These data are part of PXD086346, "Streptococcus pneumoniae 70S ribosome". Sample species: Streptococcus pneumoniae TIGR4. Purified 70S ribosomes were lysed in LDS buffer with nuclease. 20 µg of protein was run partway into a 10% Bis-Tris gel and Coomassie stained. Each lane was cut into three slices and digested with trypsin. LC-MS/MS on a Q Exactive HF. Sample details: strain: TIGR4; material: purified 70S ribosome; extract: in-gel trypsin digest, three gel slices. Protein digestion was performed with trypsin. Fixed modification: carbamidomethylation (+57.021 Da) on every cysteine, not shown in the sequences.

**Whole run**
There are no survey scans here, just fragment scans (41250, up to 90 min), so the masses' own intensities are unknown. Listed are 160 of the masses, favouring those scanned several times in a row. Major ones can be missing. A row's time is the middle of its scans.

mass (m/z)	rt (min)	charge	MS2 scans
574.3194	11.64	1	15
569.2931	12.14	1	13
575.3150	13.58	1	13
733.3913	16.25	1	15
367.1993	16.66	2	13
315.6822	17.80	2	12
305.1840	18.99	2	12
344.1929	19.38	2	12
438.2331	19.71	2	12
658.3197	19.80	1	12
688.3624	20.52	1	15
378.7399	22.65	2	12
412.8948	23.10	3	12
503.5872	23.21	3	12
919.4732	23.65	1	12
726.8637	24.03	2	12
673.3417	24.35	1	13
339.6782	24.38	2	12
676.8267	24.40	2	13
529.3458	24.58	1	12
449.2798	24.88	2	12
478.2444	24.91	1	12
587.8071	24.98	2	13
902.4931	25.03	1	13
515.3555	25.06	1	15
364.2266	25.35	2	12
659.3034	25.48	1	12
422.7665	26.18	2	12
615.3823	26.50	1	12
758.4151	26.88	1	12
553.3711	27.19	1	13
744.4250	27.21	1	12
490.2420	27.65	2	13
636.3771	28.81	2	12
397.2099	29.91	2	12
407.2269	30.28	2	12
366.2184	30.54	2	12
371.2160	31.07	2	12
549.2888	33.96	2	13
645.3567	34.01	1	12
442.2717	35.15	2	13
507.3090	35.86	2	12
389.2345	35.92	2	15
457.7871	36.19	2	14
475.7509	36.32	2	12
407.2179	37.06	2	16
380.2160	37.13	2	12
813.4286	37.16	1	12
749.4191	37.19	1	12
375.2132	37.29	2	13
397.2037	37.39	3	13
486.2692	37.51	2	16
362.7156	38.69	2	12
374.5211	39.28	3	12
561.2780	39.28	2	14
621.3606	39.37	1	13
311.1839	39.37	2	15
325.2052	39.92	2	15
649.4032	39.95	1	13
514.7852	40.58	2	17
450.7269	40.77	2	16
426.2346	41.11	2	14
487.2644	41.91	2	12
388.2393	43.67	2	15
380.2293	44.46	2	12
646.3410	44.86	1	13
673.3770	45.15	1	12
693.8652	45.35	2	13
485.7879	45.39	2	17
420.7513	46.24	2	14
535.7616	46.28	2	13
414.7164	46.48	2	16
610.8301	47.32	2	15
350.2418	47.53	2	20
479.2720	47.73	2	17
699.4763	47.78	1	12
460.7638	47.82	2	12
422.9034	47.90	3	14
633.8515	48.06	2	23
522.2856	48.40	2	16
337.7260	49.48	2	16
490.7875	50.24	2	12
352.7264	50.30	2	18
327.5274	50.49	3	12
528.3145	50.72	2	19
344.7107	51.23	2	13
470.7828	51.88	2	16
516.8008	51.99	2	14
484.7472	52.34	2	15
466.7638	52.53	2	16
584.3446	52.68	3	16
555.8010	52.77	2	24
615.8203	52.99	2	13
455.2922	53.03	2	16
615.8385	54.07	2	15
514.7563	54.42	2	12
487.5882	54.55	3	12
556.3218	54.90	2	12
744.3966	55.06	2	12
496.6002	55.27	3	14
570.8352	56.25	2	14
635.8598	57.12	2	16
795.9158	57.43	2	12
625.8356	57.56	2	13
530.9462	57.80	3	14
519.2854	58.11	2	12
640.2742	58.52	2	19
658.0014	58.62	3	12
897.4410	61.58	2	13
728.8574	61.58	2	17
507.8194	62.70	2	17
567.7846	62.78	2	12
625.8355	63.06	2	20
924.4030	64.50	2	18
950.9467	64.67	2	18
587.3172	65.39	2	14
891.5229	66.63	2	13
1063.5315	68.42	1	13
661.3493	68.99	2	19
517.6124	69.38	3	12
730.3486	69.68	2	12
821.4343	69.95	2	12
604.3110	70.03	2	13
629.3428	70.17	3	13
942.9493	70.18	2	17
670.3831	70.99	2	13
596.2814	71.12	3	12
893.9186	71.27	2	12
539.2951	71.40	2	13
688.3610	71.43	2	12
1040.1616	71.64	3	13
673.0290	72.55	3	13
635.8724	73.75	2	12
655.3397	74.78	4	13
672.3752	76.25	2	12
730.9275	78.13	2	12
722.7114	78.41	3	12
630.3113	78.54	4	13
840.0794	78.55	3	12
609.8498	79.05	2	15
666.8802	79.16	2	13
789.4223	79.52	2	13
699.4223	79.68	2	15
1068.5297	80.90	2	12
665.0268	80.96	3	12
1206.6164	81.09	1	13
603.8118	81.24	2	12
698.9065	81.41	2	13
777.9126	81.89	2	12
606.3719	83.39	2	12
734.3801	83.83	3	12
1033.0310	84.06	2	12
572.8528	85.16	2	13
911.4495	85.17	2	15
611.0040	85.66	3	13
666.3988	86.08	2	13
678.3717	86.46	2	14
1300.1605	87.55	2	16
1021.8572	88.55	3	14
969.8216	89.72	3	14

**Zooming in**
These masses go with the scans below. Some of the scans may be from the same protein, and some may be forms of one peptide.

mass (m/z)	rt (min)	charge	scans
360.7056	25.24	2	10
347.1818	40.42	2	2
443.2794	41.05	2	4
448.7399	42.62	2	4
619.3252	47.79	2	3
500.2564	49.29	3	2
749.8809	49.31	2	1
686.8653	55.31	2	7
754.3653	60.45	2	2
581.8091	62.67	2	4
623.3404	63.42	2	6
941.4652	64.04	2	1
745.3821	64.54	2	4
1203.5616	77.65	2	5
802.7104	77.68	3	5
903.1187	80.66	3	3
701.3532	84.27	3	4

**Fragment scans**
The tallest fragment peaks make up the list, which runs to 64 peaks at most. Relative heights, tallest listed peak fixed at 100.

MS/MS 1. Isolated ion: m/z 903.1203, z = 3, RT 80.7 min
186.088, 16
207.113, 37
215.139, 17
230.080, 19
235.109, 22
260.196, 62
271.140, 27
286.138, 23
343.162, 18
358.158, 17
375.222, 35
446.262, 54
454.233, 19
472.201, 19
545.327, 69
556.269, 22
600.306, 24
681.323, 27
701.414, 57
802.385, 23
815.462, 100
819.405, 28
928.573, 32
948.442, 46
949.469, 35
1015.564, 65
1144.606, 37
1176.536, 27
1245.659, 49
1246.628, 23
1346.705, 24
Fragment matches: {"y2 +LK": 260.196, "y3 +D": 375.222, "y4 +A": 446.262, "y5 +V": 545.327, "y7 +GV": 701.414, "y8 +N": 815.462, "y10 +SI": 1015.564, "y11 +E": 1144.606, "y12 +T": 1245.659, "y13 +T": 1346.705, "b2 +YA": 235.109, "b7": 819.405, "b8 +E": 948.442, "b10 +ID": 1176.536, "b12^2+ +NA": 681.323, "b7-NH3": 802.385, "a2": 207.113, "AN internal": 186.088, "NGV internal": 271.140, "VAD internal": 286.138, "NDL internal": 343.162, "DLE internal": 358.158, "NDLE internal": 472.201}
Proposed peptide: YANKNDLEIDNATTESINGVVADLK (99%)
From: Cell shape-determining protein (SP_1548, A0A0H2UR15)

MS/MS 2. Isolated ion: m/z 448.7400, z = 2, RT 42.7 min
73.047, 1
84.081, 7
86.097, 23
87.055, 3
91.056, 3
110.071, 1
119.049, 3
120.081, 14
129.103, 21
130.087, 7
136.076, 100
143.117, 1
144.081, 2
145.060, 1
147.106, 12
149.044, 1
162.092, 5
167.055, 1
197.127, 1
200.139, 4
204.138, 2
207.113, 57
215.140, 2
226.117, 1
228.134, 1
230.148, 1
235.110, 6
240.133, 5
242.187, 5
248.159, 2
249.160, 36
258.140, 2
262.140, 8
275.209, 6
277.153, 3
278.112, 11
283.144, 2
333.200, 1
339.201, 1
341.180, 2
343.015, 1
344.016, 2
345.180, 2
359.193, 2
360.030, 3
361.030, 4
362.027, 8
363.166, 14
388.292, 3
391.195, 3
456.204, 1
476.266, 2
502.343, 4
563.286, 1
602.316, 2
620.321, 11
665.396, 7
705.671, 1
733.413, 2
Fragment matches: {"y2 +DK": 262.140, "y4 +LT": 476.266, "y6 +GS": 620.321, "y7 +L": 733.413, "b2 +YL": 277.153, "y1-H2O": 129.103, "y1-NH3": 130.087, "y3-H2O": 345.180, "y6-H2O": 602.316, "a2": 249.160, "GS internal": 145.060, "GSLT internal": 359.193, "Imm-K-NH3": 84.081, "Imm-L/I": 86.097, "Imm-Y": 136.076}
Proposed peptide: YLGSLTDK (90%)
From: Cell shape-determining protein (SP_1548, A0A0H2UR15)

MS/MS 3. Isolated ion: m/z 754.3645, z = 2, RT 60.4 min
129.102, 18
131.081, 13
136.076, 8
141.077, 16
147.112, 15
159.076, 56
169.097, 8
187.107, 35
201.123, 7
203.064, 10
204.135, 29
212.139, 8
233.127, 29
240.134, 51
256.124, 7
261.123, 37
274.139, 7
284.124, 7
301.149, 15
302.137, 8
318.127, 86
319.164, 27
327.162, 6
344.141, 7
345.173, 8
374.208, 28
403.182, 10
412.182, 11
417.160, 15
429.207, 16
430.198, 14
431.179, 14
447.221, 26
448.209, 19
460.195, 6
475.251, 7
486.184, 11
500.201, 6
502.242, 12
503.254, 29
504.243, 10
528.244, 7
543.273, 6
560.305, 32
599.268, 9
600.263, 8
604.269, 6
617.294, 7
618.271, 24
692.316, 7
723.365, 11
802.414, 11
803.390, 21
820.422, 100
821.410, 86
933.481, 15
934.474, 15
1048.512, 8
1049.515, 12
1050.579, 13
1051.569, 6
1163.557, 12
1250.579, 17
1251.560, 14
Fragment matches: {"y1 +K": 147.112, "y2 +G": 204.135, "y4 +EN": 447.221, "y5 +L": 560.305, "y6 +Y": 723.365, "y7 +P": 820.422, "y9 +DL": 1048.512, "y10 +D": 1163.557, "y11 +S": 1250.579, "b2 +AS": 159.076, "b4 +VS": 345.173, "b5 +D": 460.195, "y1-H2O": 129.102, "y2-NH3": 187.107, "y3-NH3": 301.149, "y4-H2O": 429.207, "y4-NH3": 430.198, "y5-NH3": 543.273, "y7-H2O": 802.414, "y7-NH3": 803.390, "y11-NH3^2+": 617.294, "b3-H2O": 240.134, "b4-H2O": 327.162, "a2": 131.081, "SD internal": 203.064, "PY-CO internal": 233.127, "PY internal": 261.123, "SVS internal": 274.139, "LPY internal": 374.208, "VSDD internal": 417.160, "SDDL internal": 431.179, "Imm-Y": 136.076}
Proposed peptide: ASVSDDLPYLENGK (99%)
From: Cell shape-determining protein (SP_1548, A0A0H2UR15)

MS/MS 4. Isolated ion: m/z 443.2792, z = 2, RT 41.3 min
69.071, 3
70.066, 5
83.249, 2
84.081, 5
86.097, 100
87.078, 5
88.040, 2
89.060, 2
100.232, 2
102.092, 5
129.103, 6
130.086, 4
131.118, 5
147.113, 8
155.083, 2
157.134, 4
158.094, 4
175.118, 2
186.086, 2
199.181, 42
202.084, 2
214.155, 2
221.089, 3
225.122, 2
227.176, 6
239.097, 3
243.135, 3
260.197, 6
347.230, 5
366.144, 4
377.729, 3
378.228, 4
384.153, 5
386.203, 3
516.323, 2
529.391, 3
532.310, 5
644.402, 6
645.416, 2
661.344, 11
Fragment matches: nothing assigned
Proposed peptide: not identified

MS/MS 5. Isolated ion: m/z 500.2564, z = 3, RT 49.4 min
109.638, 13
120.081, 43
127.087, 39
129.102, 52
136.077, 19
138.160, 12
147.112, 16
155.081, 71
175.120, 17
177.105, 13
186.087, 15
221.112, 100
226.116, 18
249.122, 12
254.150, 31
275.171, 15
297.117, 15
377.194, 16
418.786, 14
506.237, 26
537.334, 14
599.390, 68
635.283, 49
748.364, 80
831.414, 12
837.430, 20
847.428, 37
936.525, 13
Fragment matches: {"y1 +K": 147.112, "y7": 837.430, "y8 +V": 936.525, "b2 +TF": 249.122, "b8": 847.428, "y1-H2O": 129.102, "Imm-F": 120.081, "Imm-Y": 136.077}
Proposed peptide: TFEGQVGKDNYLK (90%)
From: Cell shape-determining protein (SP_1548, A0A0H2UR15)

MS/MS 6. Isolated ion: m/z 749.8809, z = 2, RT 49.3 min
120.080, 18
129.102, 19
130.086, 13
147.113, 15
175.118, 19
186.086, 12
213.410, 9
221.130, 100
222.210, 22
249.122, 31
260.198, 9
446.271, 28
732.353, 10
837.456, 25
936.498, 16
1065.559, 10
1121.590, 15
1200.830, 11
Fragment matches: {"y1 +K": 147.113, "y2 +L": 260.198, "y7": 837.456, "y8 +V": 936.498, "y10 +GQ": 1121.590, "b2 +TF": 249.122, "y1-H2O": 129.102, "y1-NH3": 130.086, "a2": 221.130, "GQ internal": 186.086, "Imm-F": 120.080}
Proposed peptide: TFEGQVGKDNYLK (99%)
From: Cell shape-determining protein (SP_1548, A0A0H2UR15)

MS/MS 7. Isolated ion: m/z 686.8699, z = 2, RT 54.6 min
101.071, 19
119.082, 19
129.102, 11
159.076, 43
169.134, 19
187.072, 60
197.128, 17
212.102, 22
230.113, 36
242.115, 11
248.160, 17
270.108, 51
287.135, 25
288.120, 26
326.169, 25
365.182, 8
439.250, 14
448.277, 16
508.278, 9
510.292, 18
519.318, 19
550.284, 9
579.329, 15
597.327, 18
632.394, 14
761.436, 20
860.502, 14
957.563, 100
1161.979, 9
Fragment matches: {"y2 +TK": 248.160, "y4 +SI": 448.277, "y5 +A": 519.318, "y6 +I": 632.394, "y7 +E": 761.436, "y8 +V": 860.502, "y9 +P": 957.563, "b2 +DA": 187.072, "b3 +T": 288.120, "y1-H2O": 129.102, "b3-H2O": 270.108, "a2": 159.076, "PV-CO internal": 169.134, "PV internal": 197.128, "TQ-H2O internal": 212.102, "TQ internal": 230.113, "PVE internal": 326.169, "PVEIA internal": 510.292, "PVEIAS internal": 597.327, "Imm-Q": 101.071}
Proposed peptide: DATQPVEIASITK (99%)
From: serine-type D-Ala-D-Ala carboxypeptidase (dacA, A0A0H2UPH1)

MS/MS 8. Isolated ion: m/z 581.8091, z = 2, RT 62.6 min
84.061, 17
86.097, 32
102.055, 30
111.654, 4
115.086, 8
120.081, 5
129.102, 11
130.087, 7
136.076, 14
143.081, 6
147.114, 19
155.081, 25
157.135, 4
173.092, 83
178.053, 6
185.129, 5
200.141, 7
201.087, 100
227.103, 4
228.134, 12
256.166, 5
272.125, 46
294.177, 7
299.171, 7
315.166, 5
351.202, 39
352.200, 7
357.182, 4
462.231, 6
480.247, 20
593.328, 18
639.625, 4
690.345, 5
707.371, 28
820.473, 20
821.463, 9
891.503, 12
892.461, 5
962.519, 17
Fragment matches: {"y1 +K": 147.114, "y2 +F": 294.177, "y3 +G": 351.202, "y4 +E": 480.247, "y5 +L": 593.328, "y6 +N": 707.371, "y8 +AL": 891.503, "y9 +A": 962.519, "b2 +AE": 201.087, "b3 +A": 272.125, "y1-H2O": 129.102, "y1-NH3": 130.087, "y4-H2O": 462.231, "y6-NH3": 690.345, "a2": 173.092, "AA-CO internal": 115.086, "AA internal": 143.081, "AL-CO internal": 157.135, "AL internal": 185.129, "LN-CO internal": 200.141, "LN internal": 228.134, "AAL internal": 256.166, "ALN internal": 299.171, "Imm-L/I": 86.097, "Imm-E": 102.055, "Imm-F": 120.081}
Proposed peptide: AEAALNLEGFK (99%)
From: Cell shape-determining protein (SP_1548, A0A0H2UR15)

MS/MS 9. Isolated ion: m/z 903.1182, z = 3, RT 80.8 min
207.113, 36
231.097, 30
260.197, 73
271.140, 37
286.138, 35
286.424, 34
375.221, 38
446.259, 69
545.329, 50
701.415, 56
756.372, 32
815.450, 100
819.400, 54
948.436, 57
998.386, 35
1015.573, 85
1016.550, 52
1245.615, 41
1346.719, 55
Same precursor as scan 1 and at about the same time. The peaks in common include scan 1's y2, y3, y4, y5, y7, y8, y10 and y13.
Fragment matches: {"y2 +LK": 260.197, "y3 +D": 375.221, "y4 +A": 446.259, "y5 +V": 545.329, "y7 +GV": 701.415, "y8 +N": 815.450, "y10 +SI": 1015.573, "y13 +TTE": 1346.719, "b7": 819.400, "b8 +E": 948.436, "a2": 207.113, "TE internal": 231.097, "NGV internal": 271.140, "VAD internal": 286.138}
Proposed peptide: YANKNDLEIDNATTESINGVVADLK (90%)
From: Cell shape-determining protein (SP_1548, A0A0H2UR15)

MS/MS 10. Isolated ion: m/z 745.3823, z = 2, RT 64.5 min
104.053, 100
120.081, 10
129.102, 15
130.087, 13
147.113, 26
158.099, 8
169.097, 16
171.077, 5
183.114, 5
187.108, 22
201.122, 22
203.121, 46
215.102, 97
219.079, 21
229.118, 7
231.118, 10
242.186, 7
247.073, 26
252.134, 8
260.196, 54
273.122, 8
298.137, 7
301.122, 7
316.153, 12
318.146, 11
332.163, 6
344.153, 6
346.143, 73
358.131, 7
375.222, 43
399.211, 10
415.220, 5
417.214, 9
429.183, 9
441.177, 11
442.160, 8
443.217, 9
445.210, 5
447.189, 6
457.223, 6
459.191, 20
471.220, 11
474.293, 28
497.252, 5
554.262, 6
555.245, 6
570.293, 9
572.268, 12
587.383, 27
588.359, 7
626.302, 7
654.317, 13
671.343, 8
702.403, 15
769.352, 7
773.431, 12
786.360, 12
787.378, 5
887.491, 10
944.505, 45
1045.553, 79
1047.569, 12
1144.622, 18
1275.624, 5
Fragment matches: {"y1 +K": 147.113, "y2 +L": 260.196, "y3 +D": 375.222, "y4 +V": 474.293, "y5 +L": 587.383, "y6 +D": 702.403, "y8 +NA": 887.491, "y9 +G": 944.505, "y10 +T": 1045.553, "y11 +V": 1144.622, "b2 +VD": 215.102, "b3 +M": 346.143, "b4 +V": 445.210, "y1-H2O": 129.102, "y1-NH3": 130.087, "y2-H2O": 242.186, "a2": 187.108, "a3": 318.146, "a4": 417.214, "VT-H2O internal": 183.114, "VT internal": 201.122, "MV-CO internal": 203.121, "DM-CO internal": 219.079, "DL internal": 229.118, "MV internal": 231.118, "DM internal": 247.073, "TGN internal": 273.122, "MVT internal": 332.163, "DLVD internal": 443.217, "DMVT internal": 447.189, "Imm-M": 104.053}
Proposed peptide: VDMVTGNADLVDLK (99%)
From: Cell shape-determining protein (SP_1548, A0A0H2UR15)

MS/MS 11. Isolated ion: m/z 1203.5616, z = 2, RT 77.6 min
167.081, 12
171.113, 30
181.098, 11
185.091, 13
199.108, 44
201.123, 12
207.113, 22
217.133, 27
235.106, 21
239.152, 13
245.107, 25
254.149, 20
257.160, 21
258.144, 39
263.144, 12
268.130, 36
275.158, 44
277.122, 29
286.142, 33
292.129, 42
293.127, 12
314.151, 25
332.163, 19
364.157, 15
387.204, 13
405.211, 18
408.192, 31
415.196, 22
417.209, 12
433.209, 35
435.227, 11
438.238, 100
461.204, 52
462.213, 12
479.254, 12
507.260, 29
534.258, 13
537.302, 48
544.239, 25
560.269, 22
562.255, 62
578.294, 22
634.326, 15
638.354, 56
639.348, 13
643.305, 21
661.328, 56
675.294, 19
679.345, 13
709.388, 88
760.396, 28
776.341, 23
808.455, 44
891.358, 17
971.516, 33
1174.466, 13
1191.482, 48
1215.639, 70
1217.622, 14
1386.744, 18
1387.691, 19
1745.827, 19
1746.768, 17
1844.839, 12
Fragment matches: {"y3 +YQK": 438.238, "y4 +V": 537.302, "y5 +T": 638.354, "y6 +A": 709.388, "y7 +V": 808.455, "y8 +Y": 971.516, "y10 +PF": 1215.639, "y15": 1745.827, "y16 +V": 1844.839, "b2 +TP": 199.108, "b3 +S": 286.142, "b4 +F": 433.209, "b5 +E": 562.255, "b6 +V": 661.328, "b7 +D": 776.341, "b8 +D": 891.358, "b11 +EGN": 1191.482, "y2-H2O": 257.160, "b2-H2O": 181.098, "b3-H2O": 268.130, "b4-H2O": 415.196, "b5-H2O": 544.239, "b6-H2O": 643.305, "b11-NH3": 1174.466, "a2": 171.113, "a3": 258.144, "a4": 405.211, "a5": 534.258, "PS-H2O internal": 167.081, "PS internal": 185.091, "TV internal": 201.123, "SF-CO internal": 207.113, "SF internal": 235.106, "YQ internal": 292.129, "PSF-H2O internal": 314.151, "PSF internal": 332.163, "PFY internal": 408.192, "YVAT internal": 435.227, "PSFE internal": 461.204, "PFYV internal": 507.260, "PSFEV internal": 560.269, "PFYVAT internal": 679.345}
Proposed peptide: TPSFEVDDEGNPFYVATVYQK (99%)
From: Cell shape-determining protein (SP_1548, A0A0H2UR15)

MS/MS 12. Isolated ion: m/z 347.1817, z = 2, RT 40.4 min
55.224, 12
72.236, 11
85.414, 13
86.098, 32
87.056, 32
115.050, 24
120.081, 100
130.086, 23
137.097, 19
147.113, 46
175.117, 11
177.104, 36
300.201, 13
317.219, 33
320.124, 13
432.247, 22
Fragment matches: {"y1 +K": 147.113, "y3 +GL": 317.219, "y4 +D": 432.247, "b2 +GG": 115.050, "y1-NH3": 130.086, "a2": 87.056, "GFD internal": 320.124, "Imm-L/I": 86.098, "Imm-F": 120.081}
Proposed peptide: GGFDGLK (95%)
From: serine-type D-Ala-D-Ala carboxypeptidase (dacA, A0A0H2UPH1)

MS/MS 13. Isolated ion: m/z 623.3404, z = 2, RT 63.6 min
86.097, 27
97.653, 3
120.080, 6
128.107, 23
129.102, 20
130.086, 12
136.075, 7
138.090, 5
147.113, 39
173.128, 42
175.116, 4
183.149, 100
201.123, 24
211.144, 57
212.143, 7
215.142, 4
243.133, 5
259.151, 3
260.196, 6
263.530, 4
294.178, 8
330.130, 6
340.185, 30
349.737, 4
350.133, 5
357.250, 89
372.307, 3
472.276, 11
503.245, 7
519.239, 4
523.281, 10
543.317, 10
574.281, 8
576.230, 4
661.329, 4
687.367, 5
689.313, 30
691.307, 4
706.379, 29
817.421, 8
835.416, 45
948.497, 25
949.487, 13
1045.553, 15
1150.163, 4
Fragment matches: {"y1 +K": 147.113, "y2 +I": 260.196, "y3 +P": 357.250, "y4 +D": 472.276, "y5 +A": 543.317, "y6 +Y": 706.379, "y7 +E": 835.416, "y8 +L": 948.497, "y9 +P": 1045.553, "y9^2+": 523.281, "b2 +VT": 201.123, "y1-H2O": 129.102, "y1-NH3": 130.086, "y7-H2O": 817.421, "a2": 173.128, "PL-CO internal": 183.149, "PL internal": 211.144, "LE internal": 243.133, "PLE internal": 340.185, "YAD internal": 350.133, "PLEYAD internal": 689.313, "Imm-L/I": 86.097, "Imm-Y": 136.075}
Proposed peptide: VTPLEYADPIK (99%)
From: Cell shape-determining protein (SP_1548, A0A0H2UR15)

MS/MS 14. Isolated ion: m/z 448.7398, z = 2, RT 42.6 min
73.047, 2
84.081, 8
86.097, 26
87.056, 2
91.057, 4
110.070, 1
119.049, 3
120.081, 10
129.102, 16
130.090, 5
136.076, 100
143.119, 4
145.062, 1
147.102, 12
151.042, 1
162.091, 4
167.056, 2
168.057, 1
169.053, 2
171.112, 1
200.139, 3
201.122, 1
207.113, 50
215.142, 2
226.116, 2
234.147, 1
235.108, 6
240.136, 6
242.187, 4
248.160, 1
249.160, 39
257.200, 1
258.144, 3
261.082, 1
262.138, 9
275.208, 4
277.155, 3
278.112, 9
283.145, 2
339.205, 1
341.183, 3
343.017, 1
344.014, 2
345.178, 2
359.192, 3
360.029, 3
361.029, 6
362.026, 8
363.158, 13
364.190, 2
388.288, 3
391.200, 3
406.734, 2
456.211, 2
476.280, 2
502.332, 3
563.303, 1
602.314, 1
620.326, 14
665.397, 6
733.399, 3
The same precursor as scan 2 and at about the same time. The peaks in common include scan 2's b2, y2, y6 and y7.
Fragment matches: {"y2 +DK": 262.138, "y4 +LT": 476.280, "y5 +S": 563.303, "y6 +G": 620.326, "y7 +L": 733.399, "b2 +YL": 277.155, "y1-H2O": 129.102, "y3-H2O": 345.178, "y6-H2O": 602.314, "a2": 249.160, "LG-CO internal": 143.119, "GS internal": 145.062, "LG internal": 171.112, "SL internal": 201.122, "LGS-H2O internal": 240.136, "LGS internal": 258.144, "GSLT internal": 359.192, "Imm-K-NH3": 84.081, "Imm-L/I": 86.097, "Imm-Y": 136.076}
Proposed peptide: YLGSLTDK (99%)
From: Cell shape-determining protein (SP_1548, A0A0H2UR15)

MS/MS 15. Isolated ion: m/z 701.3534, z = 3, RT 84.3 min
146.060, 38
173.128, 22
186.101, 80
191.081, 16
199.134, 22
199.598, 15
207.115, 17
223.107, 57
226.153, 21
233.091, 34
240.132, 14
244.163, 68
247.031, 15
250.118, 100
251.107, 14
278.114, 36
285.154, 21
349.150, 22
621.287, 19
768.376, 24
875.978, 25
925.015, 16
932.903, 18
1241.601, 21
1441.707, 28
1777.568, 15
Fragment matches: {"y2 +PK": 244.163, "y10": 1241.601, "y12 +TV": 1441.707, "b2 +NY": 278.114, "b3 +A": 349.150, "y2-H2O": 226.153, "a2": 250.118, "ANV internal": 285.154}
Proposed peptide: NYANVVTVTEKDFTEFPK (90%)
From: Cell shape-determining protein (SP_1548, A0A0H2UR15)

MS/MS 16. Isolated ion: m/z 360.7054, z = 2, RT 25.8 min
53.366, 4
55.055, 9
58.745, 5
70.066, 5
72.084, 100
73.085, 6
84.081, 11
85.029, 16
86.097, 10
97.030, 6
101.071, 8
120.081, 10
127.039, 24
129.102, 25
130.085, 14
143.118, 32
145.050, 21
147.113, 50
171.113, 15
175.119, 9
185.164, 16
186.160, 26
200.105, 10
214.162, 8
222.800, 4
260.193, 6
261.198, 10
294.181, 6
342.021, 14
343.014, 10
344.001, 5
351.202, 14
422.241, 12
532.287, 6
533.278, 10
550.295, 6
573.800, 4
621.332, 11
Fragment matches: {"y1 +K": 147.113, "y2 +F": 294.181, "y3 +G": 351.202, "y4 +A": 422.241, "y5 +Q": 550.295, "y6 +A": 621.332, "b2 +VA": 171.113, "y1-H2O": 129.102, "y1-NH3": 130.085, "a2": 143.118, "Imm-K-NH3": 84.081, "Imm-Q": 101.071, "Imm-F": 120.081}
Proposed peptide: VAQAGFK (99%)
From: Ribosomal silencing factor RsfS (rsfS, Q97P97)

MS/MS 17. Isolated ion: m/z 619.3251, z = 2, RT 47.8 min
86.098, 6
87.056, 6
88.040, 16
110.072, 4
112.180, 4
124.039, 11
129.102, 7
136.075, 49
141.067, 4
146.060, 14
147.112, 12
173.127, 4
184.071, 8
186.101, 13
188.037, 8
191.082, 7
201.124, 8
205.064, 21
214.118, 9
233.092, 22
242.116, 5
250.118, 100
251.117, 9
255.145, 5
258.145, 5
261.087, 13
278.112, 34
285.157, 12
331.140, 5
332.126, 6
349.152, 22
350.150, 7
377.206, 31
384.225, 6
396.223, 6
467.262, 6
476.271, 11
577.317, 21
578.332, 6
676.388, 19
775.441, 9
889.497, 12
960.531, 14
Compared with scan 15, the neutral mass is about 864.40 Da lighter. Shared peaks include that scan's b2 and b3. Moved by the same mass: scan 15's y10 to 377.206 (y3 here), y12 to 577.317 (y5 here).
Fragment matches: {"y1 +K": 147.112, "y3 +TE": 377.206, "y4 +V": 476.271, "y5 +T": 577.317, "y6 +V": 676.388, "y8 +NV": 889.497, "y9 +A": 960.531, "b2 +NY": 278.112, "b3 +A": 349.152, "y1-H2O": 129.102, "y2-H2O": 258.145, "b2-NH3": 261.087, "b3-H2O": 331.140, "b3-NH3": 332.126, "a1": 87.056, "a2": 250.118, "VT-CO internal": 173.127, "VT internal": 201.124, "NV internal": 214.118, "ANV internal": 285.157, "ANVV internal": 384.225, "Imm-Y": 136.075}
Proposed peptide: NYANVVTVTEK (98%)
From: Cell shape-determining protein (SP_1548, A0A0H2UR15)

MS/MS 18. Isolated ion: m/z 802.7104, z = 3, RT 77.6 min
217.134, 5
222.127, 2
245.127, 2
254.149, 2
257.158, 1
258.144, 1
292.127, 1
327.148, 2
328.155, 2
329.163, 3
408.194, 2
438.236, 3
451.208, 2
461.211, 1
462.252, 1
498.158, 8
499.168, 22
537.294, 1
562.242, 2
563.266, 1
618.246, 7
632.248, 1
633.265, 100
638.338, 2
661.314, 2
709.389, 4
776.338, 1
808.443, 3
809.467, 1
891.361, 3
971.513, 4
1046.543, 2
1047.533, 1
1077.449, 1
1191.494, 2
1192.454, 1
Same neutral mass as scan 11, in a different charge state and at about the same time. Shared peaks include that scan's b7, b8, b11, y3, y4, y6, y7 and y8.
Fragment matches: {"y3 +YQK": 438.236, "y4 +V": 537.294, "y5 +T": 638.338, "y6 +A": 709.389, "y7 +V": 808.443, "y8 +Y": 971.513, "b5": 562.242, "b6 +V": 661.314, "b7 +D": 776.338, "b8 +D": 891.361, "b10 +EG": 1077.449, "b11 +N": 1191.494, "y2-H2O": 257.158, "a3": 258.144}
Proposed peptide: TPSFEVDDEGNPFYVATVYQK (90%)
From: Cell shape-determining protein (SP_1548, A0A0H2UR15)

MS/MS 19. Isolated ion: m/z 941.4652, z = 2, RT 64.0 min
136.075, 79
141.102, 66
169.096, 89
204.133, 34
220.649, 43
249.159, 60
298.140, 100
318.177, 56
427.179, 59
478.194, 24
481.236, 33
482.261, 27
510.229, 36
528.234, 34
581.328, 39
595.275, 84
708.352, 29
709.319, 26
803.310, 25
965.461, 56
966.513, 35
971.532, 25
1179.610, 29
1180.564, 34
Fragment matches: {"y2 +GK": 204.133, "y3 +N": 318.177, "y4 +Y": 481.236, "y5 +N": 595.275, "y6 +I": 708.352, "y8 +EQ": 965.461, "y10 +TI": 1179.610, "a2": 249.159, "PAE internal": 298.140, "PAEE internal": 427.179, "Imm-Y": 136.075}
Proposed peptide: IYPAEETIEQINYNGK (90%)
From: Cell shape-determining protein (SP_1548, A0A0H2UR15)

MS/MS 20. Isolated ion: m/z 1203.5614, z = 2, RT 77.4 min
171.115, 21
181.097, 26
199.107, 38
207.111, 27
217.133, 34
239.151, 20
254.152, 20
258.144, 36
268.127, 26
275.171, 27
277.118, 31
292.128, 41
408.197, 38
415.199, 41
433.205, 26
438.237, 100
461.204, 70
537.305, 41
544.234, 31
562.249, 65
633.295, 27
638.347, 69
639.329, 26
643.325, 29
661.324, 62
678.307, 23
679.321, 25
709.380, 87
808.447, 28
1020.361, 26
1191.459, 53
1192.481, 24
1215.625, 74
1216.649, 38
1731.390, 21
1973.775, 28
Same precursor as scan 11 and at about the same time. The peaks in common include that scan's b6, b11, y3, y4, y5, y6, y7 and y10.
Fragment matches: {"y2 +QK": 275.171, "y3 +Y": 438.237, "y4 +V": 537.305, "y5 +T": 638.347, "y6 +A": 709.380, "y7 +V": 808.447, "y10 +PFY": 1215.625, "b2 +TP": 199.107, "b4 +SF": 433.205, "b5 +E": 562.249, "b6 +V": 661.324, "b11": 1191.459, "b2-H2O": 181.097, "b3-H2O": 268.127, "b4-H2O": 415.199, "b5-H2O": 544.234, "a2": 171.115, "a3": 258.144, "FE internal": 277.118, "YQ internal": 292.128, "PSFE internal": 461.204}
Proposed peptide: TPSFEVDDEGNPFYVATVYQK (99%)
From: Cell shape-determining protein (SP_1548, A0A0H2UR15)

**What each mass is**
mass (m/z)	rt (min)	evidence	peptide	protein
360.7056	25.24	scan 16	VAQAGFK	rsfS
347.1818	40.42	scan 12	GGFDGLK	dacA
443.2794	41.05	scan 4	unknown	-
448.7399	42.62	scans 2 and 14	YLGSLTDK	Cell shape-determining protein (A0A0H2UR15)
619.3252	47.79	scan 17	NYANVVTVTEK	Cell shape-determining protein (A0A0H2UR15)
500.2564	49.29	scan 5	TFEGQVGKDNYLK	Cell shape-determining protein (A0A0H2UR15)
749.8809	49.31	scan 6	TFEGQVGKDNYLK	Cell shape-determining protein (A0A0H2UR15)
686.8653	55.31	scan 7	DATQPVEIASITK	dacA
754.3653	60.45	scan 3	ASVSDDLPYLENGK	Cell shape-determining protein (A0A0H2UR15)
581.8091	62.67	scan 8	AEAALNLEGFK	Cell shape-determining protein (A0A0H2UR15)
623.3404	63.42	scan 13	VTPLEYADPIK	Cell shape-determining protein (A0A0H2UR15)
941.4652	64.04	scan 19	IYPAEETIEQINYNGK	Cell shape-determining protein (A0A0H2UR15)
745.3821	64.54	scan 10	VDMVTGNADLVDLK	Cell shape-determining protein (A0A0H2UR15)
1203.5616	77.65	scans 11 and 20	TPSFEVDDEGNPFYVATVYQK	Cell shape-determining protein (A0A0H2UR15)
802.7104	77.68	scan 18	TPSFEVDDEGNPFYVATVYQK	Cell shape-determining protein (A0A0H2UR15)
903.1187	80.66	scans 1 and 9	YANKNDLEIDNATTESINGVVADLK	Cell shape-determining protein (A0A0H2UR15)
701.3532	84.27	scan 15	NYANVVTVTEKDFTEFPK	Cell shape-determining protein (A0A0H2UR15)

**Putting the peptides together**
- Scans 1, 2, 3, 5, 6, 8, 9, 10, 11, 13, 14, 15, 17, 18, 19 and 20: 11 peptides of Cell shape-determining protein (SP_1548, A0A0H2UR15). These scans cover residues 63-73, 107-124, 145-152, 174-184, 199-212, 242-262, 299-314, 453-477 and 500-526 of its 531 residues.
- Scans 7 and 12: 2 peptides of serine-type D-Ala-D-Ala carboxypeptidase (dacA, A0A0H2UPH1). These scans cover residues 47-59 and 233-239 of its 413 residues.